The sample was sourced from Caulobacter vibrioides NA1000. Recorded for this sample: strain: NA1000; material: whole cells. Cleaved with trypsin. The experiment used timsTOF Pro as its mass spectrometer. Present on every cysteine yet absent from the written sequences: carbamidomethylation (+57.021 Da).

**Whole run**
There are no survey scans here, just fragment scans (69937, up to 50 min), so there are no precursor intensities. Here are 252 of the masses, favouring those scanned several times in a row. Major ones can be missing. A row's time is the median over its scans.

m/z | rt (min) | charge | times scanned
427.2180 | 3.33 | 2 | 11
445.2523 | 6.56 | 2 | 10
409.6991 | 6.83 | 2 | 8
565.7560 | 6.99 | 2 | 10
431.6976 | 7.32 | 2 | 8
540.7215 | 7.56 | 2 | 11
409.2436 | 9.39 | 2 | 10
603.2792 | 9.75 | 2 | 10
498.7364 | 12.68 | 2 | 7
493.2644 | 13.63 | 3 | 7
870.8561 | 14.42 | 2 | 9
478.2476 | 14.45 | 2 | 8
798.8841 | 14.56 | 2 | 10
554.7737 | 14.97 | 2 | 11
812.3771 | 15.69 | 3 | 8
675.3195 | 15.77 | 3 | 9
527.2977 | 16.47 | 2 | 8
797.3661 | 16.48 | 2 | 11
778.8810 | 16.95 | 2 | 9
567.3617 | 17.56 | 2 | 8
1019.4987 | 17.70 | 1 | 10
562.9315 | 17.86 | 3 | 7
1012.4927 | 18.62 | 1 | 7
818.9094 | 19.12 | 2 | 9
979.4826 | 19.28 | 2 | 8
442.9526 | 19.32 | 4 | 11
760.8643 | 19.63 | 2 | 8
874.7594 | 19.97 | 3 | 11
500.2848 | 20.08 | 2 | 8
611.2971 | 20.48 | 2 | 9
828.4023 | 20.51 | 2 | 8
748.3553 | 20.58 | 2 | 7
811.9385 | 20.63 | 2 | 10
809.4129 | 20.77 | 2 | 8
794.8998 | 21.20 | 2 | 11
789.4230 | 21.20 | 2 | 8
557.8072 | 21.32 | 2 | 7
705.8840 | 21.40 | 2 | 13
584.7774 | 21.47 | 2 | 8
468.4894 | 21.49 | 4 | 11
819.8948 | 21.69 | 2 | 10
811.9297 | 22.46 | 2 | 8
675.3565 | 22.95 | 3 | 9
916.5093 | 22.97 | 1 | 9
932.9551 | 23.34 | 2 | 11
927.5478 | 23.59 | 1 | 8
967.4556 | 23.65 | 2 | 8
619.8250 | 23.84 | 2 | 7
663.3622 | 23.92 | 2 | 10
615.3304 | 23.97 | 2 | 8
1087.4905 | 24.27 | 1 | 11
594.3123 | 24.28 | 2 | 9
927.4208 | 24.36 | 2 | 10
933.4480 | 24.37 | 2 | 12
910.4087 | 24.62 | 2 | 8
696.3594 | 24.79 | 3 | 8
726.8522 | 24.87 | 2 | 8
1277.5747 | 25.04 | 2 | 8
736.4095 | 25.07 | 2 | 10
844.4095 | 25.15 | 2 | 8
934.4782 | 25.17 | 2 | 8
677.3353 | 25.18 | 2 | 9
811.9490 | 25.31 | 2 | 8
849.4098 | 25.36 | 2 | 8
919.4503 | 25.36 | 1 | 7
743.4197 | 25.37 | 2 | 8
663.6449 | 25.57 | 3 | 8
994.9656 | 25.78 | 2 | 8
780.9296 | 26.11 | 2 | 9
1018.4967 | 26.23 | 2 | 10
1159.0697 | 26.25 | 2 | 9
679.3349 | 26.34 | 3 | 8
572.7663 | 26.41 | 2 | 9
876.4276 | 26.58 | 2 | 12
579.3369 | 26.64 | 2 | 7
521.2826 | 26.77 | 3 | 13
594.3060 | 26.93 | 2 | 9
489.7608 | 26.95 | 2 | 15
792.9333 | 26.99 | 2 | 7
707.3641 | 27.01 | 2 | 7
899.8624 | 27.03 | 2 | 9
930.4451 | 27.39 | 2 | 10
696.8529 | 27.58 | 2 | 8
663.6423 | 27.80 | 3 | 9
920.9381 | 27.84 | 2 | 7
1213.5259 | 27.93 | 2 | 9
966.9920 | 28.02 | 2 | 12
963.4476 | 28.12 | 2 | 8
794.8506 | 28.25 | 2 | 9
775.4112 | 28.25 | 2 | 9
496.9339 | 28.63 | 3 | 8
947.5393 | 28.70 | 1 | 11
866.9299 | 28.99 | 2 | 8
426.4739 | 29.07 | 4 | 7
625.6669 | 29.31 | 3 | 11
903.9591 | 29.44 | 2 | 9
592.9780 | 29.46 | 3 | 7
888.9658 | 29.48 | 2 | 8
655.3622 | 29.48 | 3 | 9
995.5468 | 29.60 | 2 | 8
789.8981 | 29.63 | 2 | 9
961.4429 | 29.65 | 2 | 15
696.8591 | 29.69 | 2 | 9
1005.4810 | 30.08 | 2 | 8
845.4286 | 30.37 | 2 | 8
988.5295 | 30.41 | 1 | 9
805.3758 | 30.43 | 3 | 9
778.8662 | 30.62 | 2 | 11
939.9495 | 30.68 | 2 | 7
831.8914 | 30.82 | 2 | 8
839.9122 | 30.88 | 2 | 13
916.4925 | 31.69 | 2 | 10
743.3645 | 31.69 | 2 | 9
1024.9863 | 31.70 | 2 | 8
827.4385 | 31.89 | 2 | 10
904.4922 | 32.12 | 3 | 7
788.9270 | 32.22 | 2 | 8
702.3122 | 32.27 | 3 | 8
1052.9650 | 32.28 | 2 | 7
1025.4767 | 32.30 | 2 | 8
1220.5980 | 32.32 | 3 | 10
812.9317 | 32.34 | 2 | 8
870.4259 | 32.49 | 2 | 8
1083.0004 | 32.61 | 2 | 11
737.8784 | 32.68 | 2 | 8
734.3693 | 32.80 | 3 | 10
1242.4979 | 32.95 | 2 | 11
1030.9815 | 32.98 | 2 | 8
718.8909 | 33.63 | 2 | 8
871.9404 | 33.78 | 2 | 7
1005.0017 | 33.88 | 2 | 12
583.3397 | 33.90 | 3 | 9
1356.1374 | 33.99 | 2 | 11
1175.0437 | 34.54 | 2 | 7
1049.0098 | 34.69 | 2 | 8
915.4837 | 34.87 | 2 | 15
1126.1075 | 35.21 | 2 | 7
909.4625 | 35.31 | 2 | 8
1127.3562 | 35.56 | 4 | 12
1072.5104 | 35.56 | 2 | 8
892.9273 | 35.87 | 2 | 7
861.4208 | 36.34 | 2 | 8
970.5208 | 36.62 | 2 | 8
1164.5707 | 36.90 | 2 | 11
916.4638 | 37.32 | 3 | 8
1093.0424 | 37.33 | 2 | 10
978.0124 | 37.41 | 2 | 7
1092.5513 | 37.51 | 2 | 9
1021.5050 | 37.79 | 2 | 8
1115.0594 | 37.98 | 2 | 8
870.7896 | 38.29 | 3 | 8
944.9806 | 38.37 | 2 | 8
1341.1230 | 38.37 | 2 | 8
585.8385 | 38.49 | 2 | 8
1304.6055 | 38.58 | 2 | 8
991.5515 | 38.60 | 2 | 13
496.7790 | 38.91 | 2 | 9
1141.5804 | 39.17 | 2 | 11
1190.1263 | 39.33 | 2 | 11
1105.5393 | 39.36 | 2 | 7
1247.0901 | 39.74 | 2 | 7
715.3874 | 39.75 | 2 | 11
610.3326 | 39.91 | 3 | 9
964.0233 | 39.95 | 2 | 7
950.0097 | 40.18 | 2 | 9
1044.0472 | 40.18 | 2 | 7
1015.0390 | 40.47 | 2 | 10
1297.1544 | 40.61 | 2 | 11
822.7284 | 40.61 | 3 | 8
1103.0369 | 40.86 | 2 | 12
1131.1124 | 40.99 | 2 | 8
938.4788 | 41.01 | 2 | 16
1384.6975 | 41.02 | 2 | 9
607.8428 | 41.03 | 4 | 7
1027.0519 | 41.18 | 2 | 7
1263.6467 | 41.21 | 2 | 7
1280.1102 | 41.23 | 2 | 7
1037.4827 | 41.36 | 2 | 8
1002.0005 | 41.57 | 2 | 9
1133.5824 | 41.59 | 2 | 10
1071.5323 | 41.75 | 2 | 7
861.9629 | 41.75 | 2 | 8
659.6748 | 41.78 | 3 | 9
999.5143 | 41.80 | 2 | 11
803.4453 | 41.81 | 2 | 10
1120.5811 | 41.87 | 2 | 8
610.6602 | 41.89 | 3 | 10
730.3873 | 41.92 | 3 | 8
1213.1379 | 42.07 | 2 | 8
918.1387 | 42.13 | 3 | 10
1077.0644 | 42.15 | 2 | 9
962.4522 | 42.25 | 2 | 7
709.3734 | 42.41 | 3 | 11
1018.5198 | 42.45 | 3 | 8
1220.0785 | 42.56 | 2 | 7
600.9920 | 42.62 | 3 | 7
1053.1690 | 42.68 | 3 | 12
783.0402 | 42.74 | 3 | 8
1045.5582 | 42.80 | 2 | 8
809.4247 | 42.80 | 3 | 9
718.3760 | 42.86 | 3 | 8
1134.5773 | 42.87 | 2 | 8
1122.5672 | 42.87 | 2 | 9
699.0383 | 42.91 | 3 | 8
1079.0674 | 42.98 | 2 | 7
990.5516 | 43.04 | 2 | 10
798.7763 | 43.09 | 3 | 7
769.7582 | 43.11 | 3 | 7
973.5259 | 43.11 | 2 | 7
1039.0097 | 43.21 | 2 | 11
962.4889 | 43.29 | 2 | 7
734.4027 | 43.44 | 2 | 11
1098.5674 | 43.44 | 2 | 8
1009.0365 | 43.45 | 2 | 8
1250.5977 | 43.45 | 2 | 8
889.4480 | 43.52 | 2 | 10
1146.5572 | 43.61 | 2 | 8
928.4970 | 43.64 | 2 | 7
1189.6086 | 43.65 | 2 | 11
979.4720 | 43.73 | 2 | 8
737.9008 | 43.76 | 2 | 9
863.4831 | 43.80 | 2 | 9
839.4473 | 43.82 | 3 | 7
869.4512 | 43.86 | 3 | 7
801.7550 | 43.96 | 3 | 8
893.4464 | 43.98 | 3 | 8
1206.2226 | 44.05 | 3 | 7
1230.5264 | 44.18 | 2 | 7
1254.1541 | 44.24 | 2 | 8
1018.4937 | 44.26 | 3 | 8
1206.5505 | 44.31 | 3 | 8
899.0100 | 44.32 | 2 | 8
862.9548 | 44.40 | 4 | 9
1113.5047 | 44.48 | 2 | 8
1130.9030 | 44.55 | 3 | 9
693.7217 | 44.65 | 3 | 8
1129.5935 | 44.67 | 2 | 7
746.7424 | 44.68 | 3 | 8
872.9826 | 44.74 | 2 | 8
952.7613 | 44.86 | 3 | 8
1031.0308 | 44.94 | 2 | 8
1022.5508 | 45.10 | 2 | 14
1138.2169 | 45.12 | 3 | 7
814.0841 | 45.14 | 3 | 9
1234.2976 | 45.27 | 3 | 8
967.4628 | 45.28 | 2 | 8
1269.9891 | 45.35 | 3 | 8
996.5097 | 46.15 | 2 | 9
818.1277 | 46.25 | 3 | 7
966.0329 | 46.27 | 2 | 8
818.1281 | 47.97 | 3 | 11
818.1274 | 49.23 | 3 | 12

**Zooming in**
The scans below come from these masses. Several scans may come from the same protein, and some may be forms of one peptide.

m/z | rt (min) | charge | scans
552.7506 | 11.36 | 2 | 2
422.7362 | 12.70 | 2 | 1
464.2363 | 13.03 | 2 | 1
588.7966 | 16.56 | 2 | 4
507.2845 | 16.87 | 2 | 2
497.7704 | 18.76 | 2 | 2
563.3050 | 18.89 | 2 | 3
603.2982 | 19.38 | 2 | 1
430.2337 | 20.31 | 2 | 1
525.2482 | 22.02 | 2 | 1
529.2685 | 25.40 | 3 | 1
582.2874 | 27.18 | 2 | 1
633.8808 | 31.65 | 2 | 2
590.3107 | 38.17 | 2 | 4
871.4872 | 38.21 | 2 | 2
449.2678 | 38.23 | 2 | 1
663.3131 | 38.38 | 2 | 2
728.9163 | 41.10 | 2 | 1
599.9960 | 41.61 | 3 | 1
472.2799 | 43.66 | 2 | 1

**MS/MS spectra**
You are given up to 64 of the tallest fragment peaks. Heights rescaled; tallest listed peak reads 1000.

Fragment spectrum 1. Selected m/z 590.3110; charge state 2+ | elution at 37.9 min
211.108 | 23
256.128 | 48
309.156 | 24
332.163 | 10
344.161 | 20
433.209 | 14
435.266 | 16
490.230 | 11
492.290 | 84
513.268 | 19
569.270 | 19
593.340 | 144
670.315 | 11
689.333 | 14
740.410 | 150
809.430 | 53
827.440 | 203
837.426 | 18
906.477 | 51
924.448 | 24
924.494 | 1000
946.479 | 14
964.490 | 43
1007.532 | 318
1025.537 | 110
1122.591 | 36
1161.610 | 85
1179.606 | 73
Assignment: GPTPSFTGFIR
P(correct): 0.99
Source protein: Sensor protein FixL (fixL, A0A0H3C7U2)
Fragment annotation: [(256.128, "b3"), (433.209, "internal TPSF"), (435.266, "y3"), (490.230, "internal PSFTG"), (492.290, "y4"), (513.268, "y9^2"), (569.270, "b6-18"), (593.340, "y5"), (670.315, "b7-18"), (740.410, "y6"), (809.430, "y7-18"), (827.440, "y7"), (906.477, "y8-18"), (924.494, "y8"), (1007.532, "y9-18"), (1025.537, "y9"), (1122.591, "y10"), (1179.606, "p")]

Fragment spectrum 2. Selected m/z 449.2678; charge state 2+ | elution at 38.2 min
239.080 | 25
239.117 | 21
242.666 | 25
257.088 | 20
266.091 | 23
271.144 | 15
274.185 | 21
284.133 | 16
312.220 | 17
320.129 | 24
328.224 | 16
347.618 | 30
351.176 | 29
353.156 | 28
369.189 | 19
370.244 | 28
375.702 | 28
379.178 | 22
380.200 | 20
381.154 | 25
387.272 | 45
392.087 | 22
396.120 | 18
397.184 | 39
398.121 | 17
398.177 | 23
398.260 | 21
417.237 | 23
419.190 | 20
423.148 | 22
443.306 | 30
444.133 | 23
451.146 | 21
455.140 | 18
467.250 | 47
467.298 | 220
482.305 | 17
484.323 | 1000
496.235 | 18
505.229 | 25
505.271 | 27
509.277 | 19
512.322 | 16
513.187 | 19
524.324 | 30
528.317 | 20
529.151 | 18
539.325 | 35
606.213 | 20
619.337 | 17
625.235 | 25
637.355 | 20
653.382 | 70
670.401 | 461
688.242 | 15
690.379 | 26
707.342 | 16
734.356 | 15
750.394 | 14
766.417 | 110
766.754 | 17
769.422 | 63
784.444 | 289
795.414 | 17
Assignment: LNWPLVR
P(correct): 0.99
Source protein: Cobaltochelatase subunit CobS (CCNA_03115, A0A0H3CCB1)
Fragment annotation: [(242.666, "y4^2"), (274.185, "y2"), (370.244, "y3-17"), (387.272, "y3"), (397.184, "b3-17"), (467.298, "y4-17"), (484.323, "y4"), (653.382, "y5-17"), (670.401, "y5"), (784.444, "y6")]

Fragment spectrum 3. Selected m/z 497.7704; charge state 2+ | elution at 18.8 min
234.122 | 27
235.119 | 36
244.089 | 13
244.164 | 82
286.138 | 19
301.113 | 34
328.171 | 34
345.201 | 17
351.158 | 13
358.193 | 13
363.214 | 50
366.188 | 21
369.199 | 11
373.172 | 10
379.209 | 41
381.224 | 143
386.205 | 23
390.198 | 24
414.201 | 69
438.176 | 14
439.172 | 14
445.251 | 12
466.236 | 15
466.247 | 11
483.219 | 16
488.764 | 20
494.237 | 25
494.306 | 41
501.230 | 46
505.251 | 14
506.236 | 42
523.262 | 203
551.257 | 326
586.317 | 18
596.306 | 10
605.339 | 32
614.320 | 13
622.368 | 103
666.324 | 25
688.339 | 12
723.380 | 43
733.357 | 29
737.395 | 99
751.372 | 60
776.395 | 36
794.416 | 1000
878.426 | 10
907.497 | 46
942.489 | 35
Assignment: SLGDQIHPK
P(correct): 0.99
Source protein: Acyl-CoA thioesterase 2 (CCNA_03764, A0A0H3CDZ4)
Fragment annotation: [(235.119, "internal HP"), (244.164, "y2"), (286.138, "internal LGD"), (301.113, "internal GDQ"), (363.214, "y3-18"), (369.199, "y6^2"), (373.172, "b4"), (379.209, "internal QIH"), (381.224, "y3"), (414.201, "internal LGDQ"), (445.251, "y8-18^2"), (483.219, "b5-18"), (488.764, "p-18^2"), (494.237, "internal DQIH"), (494.306, "y4"), (501.230, "b5"), (586.317, "a6"), (596.306, "b6-18"), (605.339, "y5-17"), (614.320, "b6"), (622.368, "y5"), (723.380, "a7"), (733.357, "b7-18"), (737.395, "y6"), (751.372, "b7"), (776.395, "y7-18"), (794.416, "y7"), (907.497, "y8")]

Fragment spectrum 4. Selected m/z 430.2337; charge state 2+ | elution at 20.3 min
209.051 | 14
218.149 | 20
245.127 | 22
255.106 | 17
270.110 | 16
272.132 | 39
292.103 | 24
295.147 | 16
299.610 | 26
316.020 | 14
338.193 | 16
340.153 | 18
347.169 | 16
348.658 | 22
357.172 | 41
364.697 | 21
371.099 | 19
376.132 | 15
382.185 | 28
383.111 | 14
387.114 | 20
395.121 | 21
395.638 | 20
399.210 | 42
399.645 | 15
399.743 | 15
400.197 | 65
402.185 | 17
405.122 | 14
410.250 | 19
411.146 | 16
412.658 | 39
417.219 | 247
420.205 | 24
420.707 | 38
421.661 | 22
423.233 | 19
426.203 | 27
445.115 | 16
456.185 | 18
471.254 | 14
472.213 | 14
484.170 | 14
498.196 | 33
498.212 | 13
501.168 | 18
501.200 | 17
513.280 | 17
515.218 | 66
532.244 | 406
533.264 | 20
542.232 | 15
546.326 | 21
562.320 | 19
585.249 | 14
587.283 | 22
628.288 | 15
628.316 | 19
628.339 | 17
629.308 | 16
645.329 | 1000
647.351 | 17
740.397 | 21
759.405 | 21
Assignment: TLLDQNR
P(correct): 0.95
Source protein: Cobaltochelatase subunit CobS (CCNA_03115, A0A0H3CCB1)
Fragment annotation: [(272.132, "y2-17"), (399.210, "y3-18"), (400.197, "y3-17"), (417.219, "y3"), (515.218, "y4-17"), (532.244, "y4"), (628.316, "y5-17"), (645.329, "y5"), (740.397, "y6-18")]

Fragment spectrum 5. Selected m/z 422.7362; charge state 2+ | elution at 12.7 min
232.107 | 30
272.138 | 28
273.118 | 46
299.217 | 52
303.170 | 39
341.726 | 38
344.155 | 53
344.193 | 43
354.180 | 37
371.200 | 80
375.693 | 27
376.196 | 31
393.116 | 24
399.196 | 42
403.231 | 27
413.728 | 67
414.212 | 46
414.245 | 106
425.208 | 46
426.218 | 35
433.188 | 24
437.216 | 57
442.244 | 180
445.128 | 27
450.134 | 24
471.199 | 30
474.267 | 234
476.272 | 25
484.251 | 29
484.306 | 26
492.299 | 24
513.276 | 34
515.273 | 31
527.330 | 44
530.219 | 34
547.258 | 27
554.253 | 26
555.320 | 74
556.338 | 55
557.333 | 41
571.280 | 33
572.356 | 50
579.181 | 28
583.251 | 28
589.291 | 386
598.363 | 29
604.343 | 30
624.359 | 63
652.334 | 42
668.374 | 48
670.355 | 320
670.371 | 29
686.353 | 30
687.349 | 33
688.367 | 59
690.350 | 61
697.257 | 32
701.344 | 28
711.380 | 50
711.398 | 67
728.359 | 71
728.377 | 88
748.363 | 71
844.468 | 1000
Assignment: VRDAIDR
P(correct): 0.95
Source protein: Sensor protein FixL (fixL, A0A0H3C7U2)
Fragment annotation: [(272.138, "y2-18"), (273.118, "y2-17"), (354.180, "b3-17"), (371.200, "b3"), (403.231, "y3"), (413.728, "p-18^2"), (414.245, "a4"), (425.208, "b4-17"), (442.244, "b4"), (474.267, "y4"), (527.330, "a5"), (555.320, "b5"), (571.280, "y5-18"), (589.291, "y5"), (652.334, "b6-18"), (670.355, "b6"), (728.377, "y6-17"), (844.468, "p")]

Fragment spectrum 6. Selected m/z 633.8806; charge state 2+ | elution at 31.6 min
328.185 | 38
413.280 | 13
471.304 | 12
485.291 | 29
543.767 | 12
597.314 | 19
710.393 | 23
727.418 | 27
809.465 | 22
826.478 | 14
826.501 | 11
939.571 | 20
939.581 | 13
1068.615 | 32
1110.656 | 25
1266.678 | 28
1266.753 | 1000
Assignment: VVELVLERPGR
P(correct): 0.99
Source protein: DNA helicase RecQ (CCNA_03578, A0A0H3CDG4)
Fragment annotation: [(328.185, "b3"), (485.291, "y4"), (597.314, "y5-17"), (710.393, "y6-17"), (727.418, "y6"), (809.465, "y7-17"), (826.478, "y7"), (939.571, "y8"), (1068.615, "y9"), (1266.753, "p")]

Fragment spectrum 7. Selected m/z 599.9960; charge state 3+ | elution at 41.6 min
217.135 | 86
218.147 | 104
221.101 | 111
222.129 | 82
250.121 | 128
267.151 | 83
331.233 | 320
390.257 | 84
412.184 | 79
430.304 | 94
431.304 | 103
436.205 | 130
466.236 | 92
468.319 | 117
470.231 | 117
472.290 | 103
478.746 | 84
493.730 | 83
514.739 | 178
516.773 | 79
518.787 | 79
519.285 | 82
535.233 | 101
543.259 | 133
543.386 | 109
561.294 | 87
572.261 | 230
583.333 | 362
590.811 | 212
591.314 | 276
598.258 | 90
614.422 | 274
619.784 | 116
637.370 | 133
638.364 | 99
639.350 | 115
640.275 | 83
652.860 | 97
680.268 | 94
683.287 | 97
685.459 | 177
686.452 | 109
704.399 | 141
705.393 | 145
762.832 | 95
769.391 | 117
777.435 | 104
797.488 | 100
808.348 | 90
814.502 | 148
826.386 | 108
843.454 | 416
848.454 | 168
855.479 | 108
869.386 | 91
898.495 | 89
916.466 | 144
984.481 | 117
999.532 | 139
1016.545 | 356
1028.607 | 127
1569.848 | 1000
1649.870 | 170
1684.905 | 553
Assignment: LNYLEHDVEAAIVLAK
P(correct): 0.99
Source protein: Cobaltochelatase subunit CobS (CCNA_03115, A0A0H3CCB1)
Fragment annotation: [(218.147, "y2"), (331.233, "y3"), (430.304, "y4"), (543.259, "internal YLEH"), (543.386, "y5"), (583.333, "y11^2"), (614.422, "y6"), (619.784, "b11-17^2"), (639.350, "y12-17^2"), (685.459, "y7"), (704.399, "y13^2"), (797.488, "y8-17"), (814.502, "y8"), (984.481, "b8"), (1028.607, "y10"), (1684.905, "y15")]

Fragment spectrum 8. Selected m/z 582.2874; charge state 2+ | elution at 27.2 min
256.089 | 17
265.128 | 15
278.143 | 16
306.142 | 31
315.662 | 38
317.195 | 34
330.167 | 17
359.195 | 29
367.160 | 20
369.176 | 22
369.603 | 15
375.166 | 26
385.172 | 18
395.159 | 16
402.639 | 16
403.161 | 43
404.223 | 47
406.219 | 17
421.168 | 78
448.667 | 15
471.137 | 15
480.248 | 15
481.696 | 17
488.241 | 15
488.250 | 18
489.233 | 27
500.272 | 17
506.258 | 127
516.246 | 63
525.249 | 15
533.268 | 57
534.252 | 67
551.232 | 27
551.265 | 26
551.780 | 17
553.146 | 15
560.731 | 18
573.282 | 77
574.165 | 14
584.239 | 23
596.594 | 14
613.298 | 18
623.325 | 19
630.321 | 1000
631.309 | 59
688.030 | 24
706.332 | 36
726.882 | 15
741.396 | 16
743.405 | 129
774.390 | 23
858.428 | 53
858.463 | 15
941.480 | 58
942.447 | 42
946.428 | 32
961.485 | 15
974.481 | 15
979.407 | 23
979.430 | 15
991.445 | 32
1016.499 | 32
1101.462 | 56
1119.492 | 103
Assignment: FGTDLPESAAR
P(correct): 0.99
Source protein: Cobaltochelatase subunit CobS (CCNA_03115, A0A0H3CCB1)
Fragment annotation: [(306.142, "b3"), (315.662, "y6^2"), (317.195, "y3"), (330.167, "internal TDL"), (385.172, "internal PESA"), (403.161, "b4-18"), (404.223, "y4"), (421.168, "b4"), (480.248, "y9^2"), (506.258, "a5"), (516.246, "b5-18"), (533.268, "y5"), (534.252, "b5"), (573.282, "p-18^2"), (613.298, "b6-18"), (630.321, "y6"), (631.309, "b6"), (743.405, "y7"), (858.428, "y8"), (941.480, "y9-18"), (942.447, "y9-17"), (1016.499, "y10")]

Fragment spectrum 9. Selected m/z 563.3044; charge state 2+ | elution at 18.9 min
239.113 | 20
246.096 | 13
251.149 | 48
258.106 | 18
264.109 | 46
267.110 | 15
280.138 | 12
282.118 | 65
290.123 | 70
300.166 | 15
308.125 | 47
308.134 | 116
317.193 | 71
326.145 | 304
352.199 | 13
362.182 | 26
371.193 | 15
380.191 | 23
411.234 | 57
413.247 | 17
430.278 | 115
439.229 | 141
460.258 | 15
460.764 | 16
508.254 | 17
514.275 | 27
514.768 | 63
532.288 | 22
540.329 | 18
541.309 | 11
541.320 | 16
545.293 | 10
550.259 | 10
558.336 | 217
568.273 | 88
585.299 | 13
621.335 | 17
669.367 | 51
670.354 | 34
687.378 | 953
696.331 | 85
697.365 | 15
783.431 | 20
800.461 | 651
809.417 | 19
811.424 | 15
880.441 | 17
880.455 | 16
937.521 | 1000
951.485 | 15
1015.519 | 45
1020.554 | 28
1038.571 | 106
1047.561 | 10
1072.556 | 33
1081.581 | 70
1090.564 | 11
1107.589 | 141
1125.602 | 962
Assignment: STHIEQIAAR
P(correct): 0.99
Source protein: Cobaltochelatase subunit CobS (CCNA_03115, A0A0H3CCB1)
Fragment annotation: [(239.113, "internal TH"), (251.149, "internal HI"), (258.106, "internal EQ"), (300.166, "y3-17"), (308.134, "b3-18"), (317.193, "y3"), (326.145, "b3"), (352.199, "internal THI"), (362.182, "internal HIE-18"), (371.193, "internal IEQ"), (380.191, "internal HIE"), (411.234, "a4"), (413.247, "y4-17"), (430.278, "y4"), (439.229, "b4"), (460.258, "y8-18^2"), (460.764, "y8-18^2+i"), (508.254, "internal HIEQ"), (541.309, "y5-17"), (550.259, "b5-18"), (558.336, "y5"), (568.273, "b5"), (669.367, "y6-18"), (670.354, "y6-17"), (687.378, "y6"), (696.331, "b6"), (783.431, "y7-17"), (800.461, "y7"), (809.417, "b7"), (880.455, "b8"), (937.521, "y8"), (951.485, "b9"), (1020.554, "y9-18"), (1038.571, "y9"), (1125.602, "p")]

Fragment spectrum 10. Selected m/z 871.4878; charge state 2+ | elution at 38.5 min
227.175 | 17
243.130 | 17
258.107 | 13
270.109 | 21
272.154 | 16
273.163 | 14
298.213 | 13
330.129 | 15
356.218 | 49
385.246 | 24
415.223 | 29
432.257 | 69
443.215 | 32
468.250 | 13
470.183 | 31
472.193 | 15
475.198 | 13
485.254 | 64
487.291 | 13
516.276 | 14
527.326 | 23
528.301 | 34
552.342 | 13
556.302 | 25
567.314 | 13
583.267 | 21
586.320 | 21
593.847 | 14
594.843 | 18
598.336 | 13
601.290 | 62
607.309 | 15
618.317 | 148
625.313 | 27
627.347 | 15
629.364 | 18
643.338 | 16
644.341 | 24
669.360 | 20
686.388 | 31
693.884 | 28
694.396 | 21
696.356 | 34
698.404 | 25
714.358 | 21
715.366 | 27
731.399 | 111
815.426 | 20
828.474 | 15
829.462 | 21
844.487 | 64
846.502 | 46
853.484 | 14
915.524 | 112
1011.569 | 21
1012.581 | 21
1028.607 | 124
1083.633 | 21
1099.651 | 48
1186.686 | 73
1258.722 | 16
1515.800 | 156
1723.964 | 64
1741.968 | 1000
Assignment: LIEEASALALIGEKER
P(correct): 0.99
Source protein: Sensor protein FixL (fixL, A0A0H3C7U2)
Fragment annotation: [(227.175, "b2"), (298.213, "internal LAL"), (330.129, "internal EEA"), (356.218, "b3"), (415.223, "y3-17"), (432.257, "y3"), (443.215, "internal IEEA"), (485.254, "b4"), (528.301, "a5"), (556.302, "b5"), (593.847, "y11^2"), (601.290, "y5-17"), (618.317, "y5"), (625.313, "b6-18"), (629.364, "y12^2"), (643.338, "b6"), (693.884, "y13^2"), (696.356, "b7-18"), (714.358, "b7"), (731.399, "y6"), (844.487, "y7"), (915.524, "y8"), (1011.569, "b10"), (1012.581, "b10+i"), (1028.607, "y9"), (1099.651, "y10"), (1186.686, "y11"), (1515.800, "y14"), (1741.968, "p")]

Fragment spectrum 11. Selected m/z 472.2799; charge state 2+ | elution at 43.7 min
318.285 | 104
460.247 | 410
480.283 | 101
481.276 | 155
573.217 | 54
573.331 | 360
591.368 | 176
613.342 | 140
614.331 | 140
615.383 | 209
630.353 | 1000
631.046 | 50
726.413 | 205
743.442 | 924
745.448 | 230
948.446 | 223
Assignment: LSAGQRRR
P(correct): 0.65
Source protein: Cytochrome c biogenesis ATP-binding export protein CcmA (ccmA, Q9A298), if the peptide is right
Fragment annotation: [(613.342, "b6"), (615.383, "y4"), (726.413, "y6-17"), (743.442, "y6")]

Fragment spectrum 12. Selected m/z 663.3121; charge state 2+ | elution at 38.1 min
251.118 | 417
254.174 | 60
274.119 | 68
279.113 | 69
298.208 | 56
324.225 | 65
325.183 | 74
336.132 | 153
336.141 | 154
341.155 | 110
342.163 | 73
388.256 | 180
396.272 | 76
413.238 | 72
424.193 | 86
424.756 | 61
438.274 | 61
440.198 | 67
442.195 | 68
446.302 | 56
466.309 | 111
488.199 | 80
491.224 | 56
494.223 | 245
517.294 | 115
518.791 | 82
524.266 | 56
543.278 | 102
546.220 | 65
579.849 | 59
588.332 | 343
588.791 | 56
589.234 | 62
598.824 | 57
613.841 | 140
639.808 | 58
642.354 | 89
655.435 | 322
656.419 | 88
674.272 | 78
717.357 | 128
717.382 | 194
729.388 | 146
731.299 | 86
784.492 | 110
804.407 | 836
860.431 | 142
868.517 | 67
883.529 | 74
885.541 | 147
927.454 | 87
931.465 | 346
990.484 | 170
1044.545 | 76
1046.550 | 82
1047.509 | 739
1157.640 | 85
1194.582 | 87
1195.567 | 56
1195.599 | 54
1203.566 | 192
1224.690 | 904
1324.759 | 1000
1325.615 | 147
Assignment: MFGWSEAEAIGK
P(correct): 0.99
Source protein: Sensor protein FixL (fixL, A0A0H3C7U2)
Fragment annotation: [(251.118, "a2"), (279.113, "b2"), (336.141, "b3"), (388.256, "y4"), (517.294, "y5"), (524.266, "y10^2"), (588.332, "y6"), (588.791, "y11-18^2"), (717.382, "y7"), (804.407, "y8"), (990.484, "y9"), (1047.509, "y10"), (1194.582, "y11"), (1325.615, "p")]
Likely interfering peptide: APIIAMSADALPR, charge 2, m/z 663.36; its peaks: y6 642.354, y7 729.388, y8 860.431, y9 931.465, y10 1044.545, y11 1157.640

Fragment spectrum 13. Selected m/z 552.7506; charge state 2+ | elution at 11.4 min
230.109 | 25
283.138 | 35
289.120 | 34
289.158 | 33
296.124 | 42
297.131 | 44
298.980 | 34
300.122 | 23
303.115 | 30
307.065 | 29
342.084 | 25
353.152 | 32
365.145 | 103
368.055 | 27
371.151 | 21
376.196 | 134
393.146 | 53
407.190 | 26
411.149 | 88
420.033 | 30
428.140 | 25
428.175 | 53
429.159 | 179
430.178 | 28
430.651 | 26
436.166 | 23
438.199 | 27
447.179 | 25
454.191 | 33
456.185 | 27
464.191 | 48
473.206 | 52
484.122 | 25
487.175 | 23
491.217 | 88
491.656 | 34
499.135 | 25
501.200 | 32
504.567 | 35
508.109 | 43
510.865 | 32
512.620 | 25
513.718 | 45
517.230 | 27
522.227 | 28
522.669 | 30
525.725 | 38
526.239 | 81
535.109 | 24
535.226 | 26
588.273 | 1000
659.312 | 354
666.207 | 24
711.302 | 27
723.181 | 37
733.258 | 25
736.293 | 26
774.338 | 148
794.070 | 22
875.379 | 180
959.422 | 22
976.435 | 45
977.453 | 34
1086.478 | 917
Assignment: QTTDAPDSGGR
P(correct): 0.99
Source protein: DNA helicase RecQ (CCNA_03578, A0A0H3CDG4)
Fragment annotation: [(289.158, "y3"), (376.196, "y4"), (428.175, "b4-18"), (429.159, "b4-17"), (438.199, "y9^2"), (473.206, "y5-18"), (491.217, "y5"), (517.230, "b5"), (588.273, "y6"), (659.312, "y7"), (711.302, "b7-18"), (774.338, "y8"), (875.379, "y9"), (959.422, "y10-17"), (976.435, "y10")]

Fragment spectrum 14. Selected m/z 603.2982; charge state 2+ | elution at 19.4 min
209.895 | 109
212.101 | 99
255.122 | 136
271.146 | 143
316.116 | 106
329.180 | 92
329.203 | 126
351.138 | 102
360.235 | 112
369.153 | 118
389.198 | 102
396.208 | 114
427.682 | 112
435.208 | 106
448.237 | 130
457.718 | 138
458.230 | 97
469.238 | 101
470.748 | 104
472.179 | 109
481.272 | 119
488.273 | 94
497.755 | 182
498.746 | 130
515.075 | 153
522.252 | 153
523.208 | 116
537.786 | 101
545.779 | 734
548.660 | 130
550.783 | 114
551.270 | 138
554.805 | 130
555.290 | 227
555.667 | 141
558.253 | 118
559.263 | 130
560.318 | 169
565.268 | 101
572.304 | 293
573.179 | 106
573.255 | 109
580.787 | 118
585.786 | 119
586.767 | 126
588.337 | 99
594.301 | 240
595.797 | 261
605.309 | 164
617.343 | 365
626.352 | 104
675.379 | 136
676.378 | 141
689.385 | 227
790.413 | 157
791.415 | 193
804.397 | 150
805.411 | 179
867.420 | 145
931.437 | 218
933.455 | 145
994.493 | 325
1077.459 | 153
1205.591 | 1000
Assignment: NPGFDSVEGKR
P(correct): 0.90
Source protein: Cobaltochelatase subunit CobS (CCNA_03115, A0A0H3CCB1)
Fragment annotation: [(212.101, "b2"), (360.235, "y3"), (469.238, "y8^2"), (497.755, "y9^2"), (588.337, "y5"), (594.301, "p-18^2"), (675.379, "y6"), (790.413, "y7"), (994.493, "y9"), (1205.591, "p")]

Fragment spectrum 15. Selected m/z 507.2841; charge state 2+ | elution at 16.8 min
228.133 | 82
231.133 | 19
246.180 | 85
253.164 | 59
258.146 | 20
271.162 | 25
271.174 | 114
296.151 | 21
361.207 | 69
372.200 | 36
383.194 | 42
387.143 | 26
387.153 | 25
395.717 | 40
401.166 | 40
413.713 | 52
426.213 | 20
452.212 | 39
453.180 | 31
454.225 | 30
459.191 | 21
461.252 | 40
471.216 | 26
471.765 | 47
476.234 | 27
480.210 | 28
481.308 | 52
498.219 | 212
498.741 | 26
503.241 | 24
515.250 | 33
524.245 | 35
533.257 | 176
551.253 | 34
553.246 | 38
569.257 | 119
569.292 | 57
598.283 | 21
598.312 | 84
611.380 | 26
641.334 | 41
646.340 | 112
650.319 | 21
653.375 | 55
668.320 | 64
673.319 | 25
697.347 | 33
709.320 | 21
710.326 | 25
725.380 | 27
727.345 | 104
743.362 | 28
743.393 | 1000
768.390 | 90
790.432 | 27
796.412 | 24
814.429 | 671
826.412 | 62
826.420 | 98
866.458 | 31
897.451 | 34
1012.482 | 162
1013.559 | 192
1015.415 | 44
Assignment: AKAPLGDDVK
P(correct): 0.99
Source protein: Acyl-CoA thioesterase 2 (CCNA_03764, A0A0H3CDZ4)
Fragment annotation: [(246.180, "y2"), (253.164, "b3-18"), (271.174, "b3"), (361.207, "y3"), (372.200, "y7^2"), (383.194, "internal PLGD"), (387.153, "internal GDDV"), (401.166, "internal LGDD"), (471.765, "y9^2"), (476.234, "y4"), (481.308, "b5"), (498.219, "internal PLGDD"), (515.250, "y5-18"), (533.257, "y5"), (646.340, "y6"), (725.380, "y7-18"), (743.393, "y7"), (768.390, "b8"), (796.412, "y8-18"), (814.429, "y8"), (1013.559, "p")]

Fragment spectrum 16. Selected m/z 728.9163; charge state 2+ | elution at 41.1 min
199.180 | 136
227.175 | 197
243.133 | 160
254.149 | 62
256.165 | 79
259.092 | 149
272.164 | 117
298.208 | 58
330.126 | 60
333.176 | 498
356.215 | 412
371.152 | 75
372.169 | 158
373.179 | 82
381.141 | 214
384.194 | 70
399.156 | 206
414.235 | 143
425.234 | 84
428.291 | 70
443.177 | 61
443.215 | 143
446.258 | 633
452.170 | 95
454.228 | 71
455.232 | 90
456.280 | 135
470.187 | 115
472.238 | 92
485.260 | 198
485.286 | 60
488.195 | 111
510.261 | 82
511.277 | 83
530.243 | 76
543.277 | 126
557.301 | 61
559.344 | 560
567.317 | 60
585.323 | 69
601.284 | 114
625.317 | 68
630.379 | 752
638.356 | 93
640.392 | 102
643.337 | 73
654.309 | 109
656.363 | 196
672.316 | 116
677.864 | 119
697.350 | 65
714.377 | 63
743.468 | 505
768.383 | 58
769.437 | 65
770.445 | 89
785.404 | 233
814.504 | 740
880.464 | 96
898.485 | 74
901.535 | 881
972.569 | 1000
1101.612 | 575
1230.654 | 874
Compared with scan 10, the neutral mass is about 285.14 Da lighter. The peaks in common include scan 10's b2, b3 and b4. Moved by the same mass: that scan's y5 to 333.176 (y3 here), y6 to 446.258 (y4 here), y7 to 559.344 (y5 here), y8 to 630.379 (y6 here), y9 to 743.468 (y7 here).
Assignment: LIEEASALALIGEK
P(correct): 0.99
Source protein: Sensor protein FixL (fixL, A0A0H3C7U2)
Fragment annotation: [(199.180, "a2"), (227.175, "b2"), (243.133, "internal IE"), (256.165, "internal ALA"), (259.092, "internal EE"), (330.126, "internal EEA"), (333.176, "y3"), (356.215, "b3"), (443.215, "internal IEEA"), (446.258, "y4"), (485.260, "b4"), (559.344, "y5"), (625.317, "b6-18"), (630.379, "y6"), (743.468, "y7"), (814.504, "y8"), (880.464, "b9-18"), (898.485, "b9"), (901.535, "y9"), (972.569, "y10"), (1101.612, "y11"), (1230.654, "y12")]

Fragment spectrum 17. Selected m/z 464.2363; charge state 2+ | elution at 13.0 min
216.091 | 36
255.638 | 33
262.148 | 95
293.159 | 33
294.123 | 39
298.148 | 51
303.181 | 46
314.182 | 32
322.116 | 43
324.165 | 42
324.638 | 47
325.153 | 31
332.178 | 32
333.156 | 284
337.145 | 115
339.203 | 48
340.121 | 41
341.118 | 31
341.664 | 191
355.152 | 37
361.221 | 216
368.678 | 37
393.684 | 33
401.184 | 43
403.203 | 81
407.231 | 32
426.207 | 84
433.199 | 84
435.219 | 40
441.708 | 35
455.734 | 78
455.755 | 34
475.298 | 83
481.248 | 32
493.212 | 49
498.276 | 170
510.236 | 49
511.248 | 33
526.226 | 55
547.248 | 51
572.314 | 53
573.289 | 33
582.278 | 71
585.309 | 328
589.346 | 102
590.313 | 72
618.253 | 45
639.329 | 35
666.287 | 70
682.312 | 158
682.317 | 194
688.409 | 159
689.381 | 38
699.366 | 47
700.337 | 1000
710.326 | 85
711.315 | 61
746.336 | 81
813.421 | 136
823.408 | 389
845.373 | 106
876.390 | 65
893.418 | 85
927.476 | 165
Assignment: NLDSHVSR
P(correct): 0.99
Source protein: Cobaltochelatase subunit CobS (CCNA_03115, A0A0H3CCB1)
Fragment annotation: [(262.148, "y2"), (293.159, "y5^2"), (324.165, "internal SHV"), (325.153, "b3-18"), (341.664, "y6-18^2"), (361.221, "y3"), (481.248, "y4-17"), (498.276, "y4"), (585.309, "y5"), (682.317, "y6-18"), (700.337, "y6"), (813.421, "y7")]

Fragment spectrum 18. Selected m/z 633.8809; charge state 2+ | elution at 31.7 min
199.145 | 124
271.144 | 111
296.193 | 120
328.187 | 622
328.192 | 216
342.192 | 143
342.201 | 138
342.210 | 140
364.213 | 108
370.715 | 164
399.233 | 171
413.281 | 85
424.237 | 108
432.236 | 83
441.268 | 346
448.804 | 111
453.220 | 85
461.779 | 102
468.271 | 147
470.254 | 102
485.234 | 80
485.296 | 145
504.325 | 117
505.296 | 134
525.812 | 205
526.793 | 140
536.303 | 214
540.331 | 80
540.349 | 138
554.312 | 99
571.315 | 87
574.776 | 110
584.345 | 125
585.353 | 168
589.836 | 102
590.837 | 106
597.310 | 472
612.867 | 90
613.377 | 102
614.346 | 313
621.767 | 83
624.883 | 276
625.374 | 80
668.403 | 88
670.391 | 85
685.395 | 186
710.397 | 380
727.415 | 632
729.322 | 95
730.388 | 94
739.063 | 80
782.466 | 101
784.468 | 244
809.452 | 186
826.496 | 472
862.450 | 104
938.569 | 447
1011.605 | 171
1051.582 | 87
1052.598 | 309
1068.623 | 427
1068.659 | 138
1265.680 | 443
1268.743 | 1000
Same precursor as scan 6 and at about the same time. The peaks in common include that scan's b3, y4, y6, y7 and y9.
Assignment: VVELVLERPGR
P(correct): 0.99
Source protein: DNA helicase RecQ (CCNA_03578, A0A0H3CDG4)
Fragment annotation: [(199.145, "b2"), (328.187, "b3"), (342.201, "internal VEL"), (364.213, "y6^2"), (399.233, "internal LER"), (441.268, "b4"), (461.779, "y8-17^2"), (468.271, "y4-17"), (485.296, "y4"), (525.812, "y9-18^2"), (540.331, "b5"), (584.345, "y10^2"), (597.310, "y5-17"), (614.346, "y5"), (624.883, "p-18^2"), (625.374, "p-17^2"), (710.397, "y6-17"), (727.415, "y6"), (782.466, "b7"), (809.452, "y7-17"), (826.496, "y7"), (938.569, "b8"), (1051.582, "y9-17"), (1068.623, "y9")]

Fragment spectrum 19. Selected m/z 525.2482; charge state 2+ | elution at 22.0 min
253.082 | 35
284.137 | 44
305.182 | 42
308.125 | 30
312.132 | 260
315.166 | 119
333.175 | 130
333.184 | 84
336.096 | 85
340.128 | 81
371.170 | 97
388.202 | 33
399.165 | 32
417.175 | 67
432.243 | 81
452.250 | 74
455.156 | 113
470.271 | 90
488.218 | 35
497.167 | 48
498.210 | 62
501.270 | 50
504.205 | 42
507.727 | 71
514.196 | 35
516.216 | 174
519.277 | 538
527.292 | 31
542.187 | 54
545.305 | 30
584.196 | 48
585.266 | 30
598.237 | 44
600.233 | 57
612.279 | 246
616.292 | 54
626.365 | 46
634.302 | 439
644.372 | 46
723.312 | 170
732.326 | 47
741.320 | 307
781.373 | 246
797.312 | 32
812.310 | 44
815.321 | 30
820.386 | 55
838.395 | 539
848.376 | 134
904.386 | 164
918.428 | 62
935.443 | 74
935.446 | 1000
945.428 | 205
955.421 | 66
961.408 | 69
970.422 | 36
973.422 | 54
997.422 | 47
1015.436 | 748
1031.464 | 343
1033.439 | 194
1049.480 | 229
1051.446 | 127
Relative to scan 14, this peptide measures about 156.10 Da lighter. Shifted by that mass: that scan's y5 to 432.243 (y4 here), y6 to 519.277 (y5 here), y7 to 634.302 (y6 here), y9 to 838.395 (y8 here).
Assignment: NPGFDSVEGK
P(correct): 0.99
Source protein: Cobaltochelatase subunit CobS (CCNA_03115, A0A0H3CCB1)
Fragment annotation: [(315.166, "y3-18"), (333.175, "y3"), (399.165, "b4-17"), (417.175, "internal PGFD"), (432.243, "y4"), (501.270, "y5-18"), (504.205, "internal PGFDS"), (514.196, "b5-17"), (519.277, "y5"), (600.233, "b6-18"), (616.292, "y6-18"), (634.302, "y6"), (781.373, "y7"), (820.386, "y8-18"), (838.395, "y8"), (918.428, "y9-17"), (935.446, "y9")]
Likely interfering peptide: SGYECFTGK, charge 2, m/z 524.72; its peaks: y3 305.182, b3 308.125, y4 452.250, y5 612.279, y6 741.320, y7 904.386, y8 961.408

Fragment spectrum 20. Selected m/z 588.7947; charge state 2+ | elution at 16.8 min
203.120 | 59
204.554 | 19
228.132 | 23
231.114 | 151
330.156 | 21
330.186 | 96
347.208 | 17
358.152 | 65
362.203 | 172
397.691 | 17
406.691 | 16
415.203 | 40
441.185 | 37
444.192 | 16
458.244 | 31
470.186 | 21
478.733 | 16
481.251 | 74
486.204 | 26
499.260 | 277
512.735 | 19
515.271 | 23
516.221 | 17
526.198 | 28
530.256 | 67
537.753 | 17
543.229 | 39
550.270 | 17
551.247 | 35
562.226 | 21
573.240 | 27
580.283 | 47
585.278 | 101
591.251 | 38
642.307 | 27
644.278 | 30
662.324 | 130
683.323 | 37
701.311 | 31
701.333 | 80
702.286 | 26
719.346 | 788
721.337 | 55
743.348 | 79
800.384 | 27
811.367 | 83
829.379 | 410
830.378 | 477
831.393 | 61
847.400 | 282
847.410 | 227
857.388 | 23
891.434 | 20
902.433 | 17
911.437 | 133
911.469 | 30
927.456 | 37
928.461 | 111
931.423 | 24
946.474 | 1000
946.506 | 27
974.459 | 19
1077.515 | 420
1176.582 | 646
Assignment: VMVQGYHGTGK
P(correct): 0.99
Source protein: Cobaltochelatase subunit CobS (CCNA_03115, A0A0H3CCB1)
Fragment annotation: [(203.120, "a2"), (228.132, "internal VQ"), (231.114, "b2"), (330.186, "b3"), (358.152, "internal GYH"), (362.203, "y4"), (415.203, "y8-18^2"), (458.244, "b4"), (481.251, "y5-18"), (499.260, "y5"), (515.271, "b5"), (530.256, "y10-18^2"), (580.283, "p-17^2"), (662.324, "y6"), (701.333, "y7-18"), (719.346, "y7"), (830.378, "y8-17"), (847.410, "y8"), (928.461, "y9-18"), (946.474, "y9"), (1077.515, "y10"), (1176.582, "p")]

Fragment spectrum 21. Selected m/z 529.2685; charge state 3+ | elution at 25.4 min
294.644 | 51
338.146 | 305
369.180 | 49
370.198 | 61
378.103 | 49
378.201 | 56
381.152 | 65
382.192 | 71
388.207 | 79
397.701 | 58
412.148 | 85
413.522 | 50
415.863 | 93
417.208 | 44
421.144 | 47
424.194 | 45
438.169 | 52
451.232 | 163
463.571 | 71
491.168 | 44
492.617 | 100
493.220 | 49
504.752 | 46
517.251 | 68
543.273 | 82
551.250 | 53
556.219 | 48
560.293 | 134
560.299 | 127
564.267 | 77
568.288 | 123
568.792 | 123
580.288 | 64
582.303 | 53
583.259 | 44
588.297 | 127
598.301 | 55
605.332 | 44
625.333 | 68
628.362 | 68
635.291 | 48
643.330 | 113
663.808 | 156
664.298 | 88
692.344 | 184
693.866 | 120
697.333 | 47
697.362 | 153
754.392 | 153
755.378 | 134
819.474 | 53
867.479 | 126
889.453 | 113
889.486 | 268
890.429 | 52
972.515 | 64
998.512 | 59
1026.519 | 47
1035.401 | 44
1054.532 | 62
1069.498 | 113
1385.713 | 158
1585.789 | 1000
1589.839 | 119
Assignment: AEHLHMLGHQDGLK
P(correct): 0.99
Source protein: Cytochrome c biogenesis ATP-binding export protein CcmA (ccmA, Q9A298)
Fragment annotation: [(294.644, "b5^2"), (338.146, "b3"), (369.180, "y7-17^2"), (381.152, "internal HQD"), (382.192, "internal LHM"), (388.207, "internal HLH"), (451.232, "b4"), (504.752, "b9-18^2"), (517.251, "internal EHLH"), (543.273, "y5-17"), (560.293, "a5"), (560.299, "y5"), (568.288, "y10^2"), (568.792, "y10^2+i"), (588.297, "b5"), (635.291, "b11^2"), (663.808, "b12^2"), (697.362, "y6"), (754.392, "y7"), (867.479, "y8"), (998.512, "y9"), (1385.713, "y12"), (1585.789, "p")]

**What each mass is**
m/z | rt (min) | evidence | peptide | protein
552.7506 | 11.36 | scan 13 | QTTDAPDSGGR | DNA helicase RecQ (A0A0H3CDG4)
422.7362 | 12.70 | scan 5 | VRDAIDR | fixL
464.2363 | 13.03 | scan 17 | NLDSHVSR | Cobaltochelatase subunit CobS (A0A0H3CCB1)
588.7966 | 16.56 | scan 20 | VMVQGYHGTGK | Cobaltochelatase subunit CobS (A0A0H3CCB1)
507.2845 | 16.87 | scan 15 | AKAPLGDDVK | Acyl-CoA thioesterase 2 (A0A0H3CDZ4)
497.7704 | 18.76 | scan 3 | SLGDQIHPK | Acyl-CoA thioesterase 2 (A0A0H3CDZ4)
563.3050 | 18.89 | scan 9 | STHIEQIAAR | Cobaltochelatase subunit CobS (A0A0H3CCB1)
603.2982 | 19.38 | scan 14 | NPGFDSVEGKR | Cobaltochelatase subunit CobS (A0A0H3CCB1)
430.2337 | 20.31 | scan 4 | TLLDQNR | Cobaltochelatase subunit CobS (A0A0H3CCB1)
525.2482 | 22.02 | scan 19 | NPGFDSVEGK | Cobaltochelatase subunit CobS (A0A0H3CCB1)
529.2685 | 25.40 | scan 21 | AEHLHMLGHQDGLK | ccmA
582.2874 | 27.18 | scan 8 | FGTDLPESAAR | Cobaltochelatase subunit CobS (A0A0H3CCB1)
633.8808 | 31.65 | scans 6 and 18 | VVELVLERPGR | DNA helicase RecQ (A0A0H3CDG4)
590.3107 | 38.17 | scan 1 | GPTPSFTGFIR | fixL
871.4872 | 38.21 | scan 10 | LIEEASALALIGEKER | fixL
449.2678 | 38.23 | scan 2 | LNWPLVR | Cobaltochelatase subunit CobS (A0A0H3CCB1)
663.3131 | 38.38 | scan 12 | MFGWSEAEAIGK | fixL
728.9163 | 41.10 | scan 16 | LIEEASALALIGEK | fixL
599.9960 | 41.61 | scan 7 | LNYLEHDVEAAIVLAK | Cobaltochelatase subunit CobS (A0A0H3CCB1)
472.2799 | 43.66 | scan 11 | LSAGQRRR (uncertain) | ccmA, if the peptide is right

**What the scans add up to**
- Scans 1, 5, 10, 12 and 16: 5 peptides of Sensor protein FixL (fixL, A0A0H3C7U2). These scans cover residues 155-166, 223-233, 301-307 and 341-356 of its 495 residues.
- Scans 2, 4, 7, 8, 9, 14, 17, 19 and 20: 9 peptides of Cobaltochelatase subunit CobS (CCNA_03115, A0A0H3CCB1). These scans cover residues 74-101, 103-110, 172-178, 224-250 and 322-332 of its 336 residues.
- Scans 3 and 15: 2 peptides of Acyl-CoA thioesterase 2 (CCNA_03764, A0A0H3CDZ4). These scans cover residues 137-145 and 182-191 of its 284 residues.
- Scans 6, 13 and 18: 2 peptides of DNA helicase RecQ (CCNA_03578, A0A0H3CDG4). These scans cover residues 228-238 and 515-525 of its 615 residues.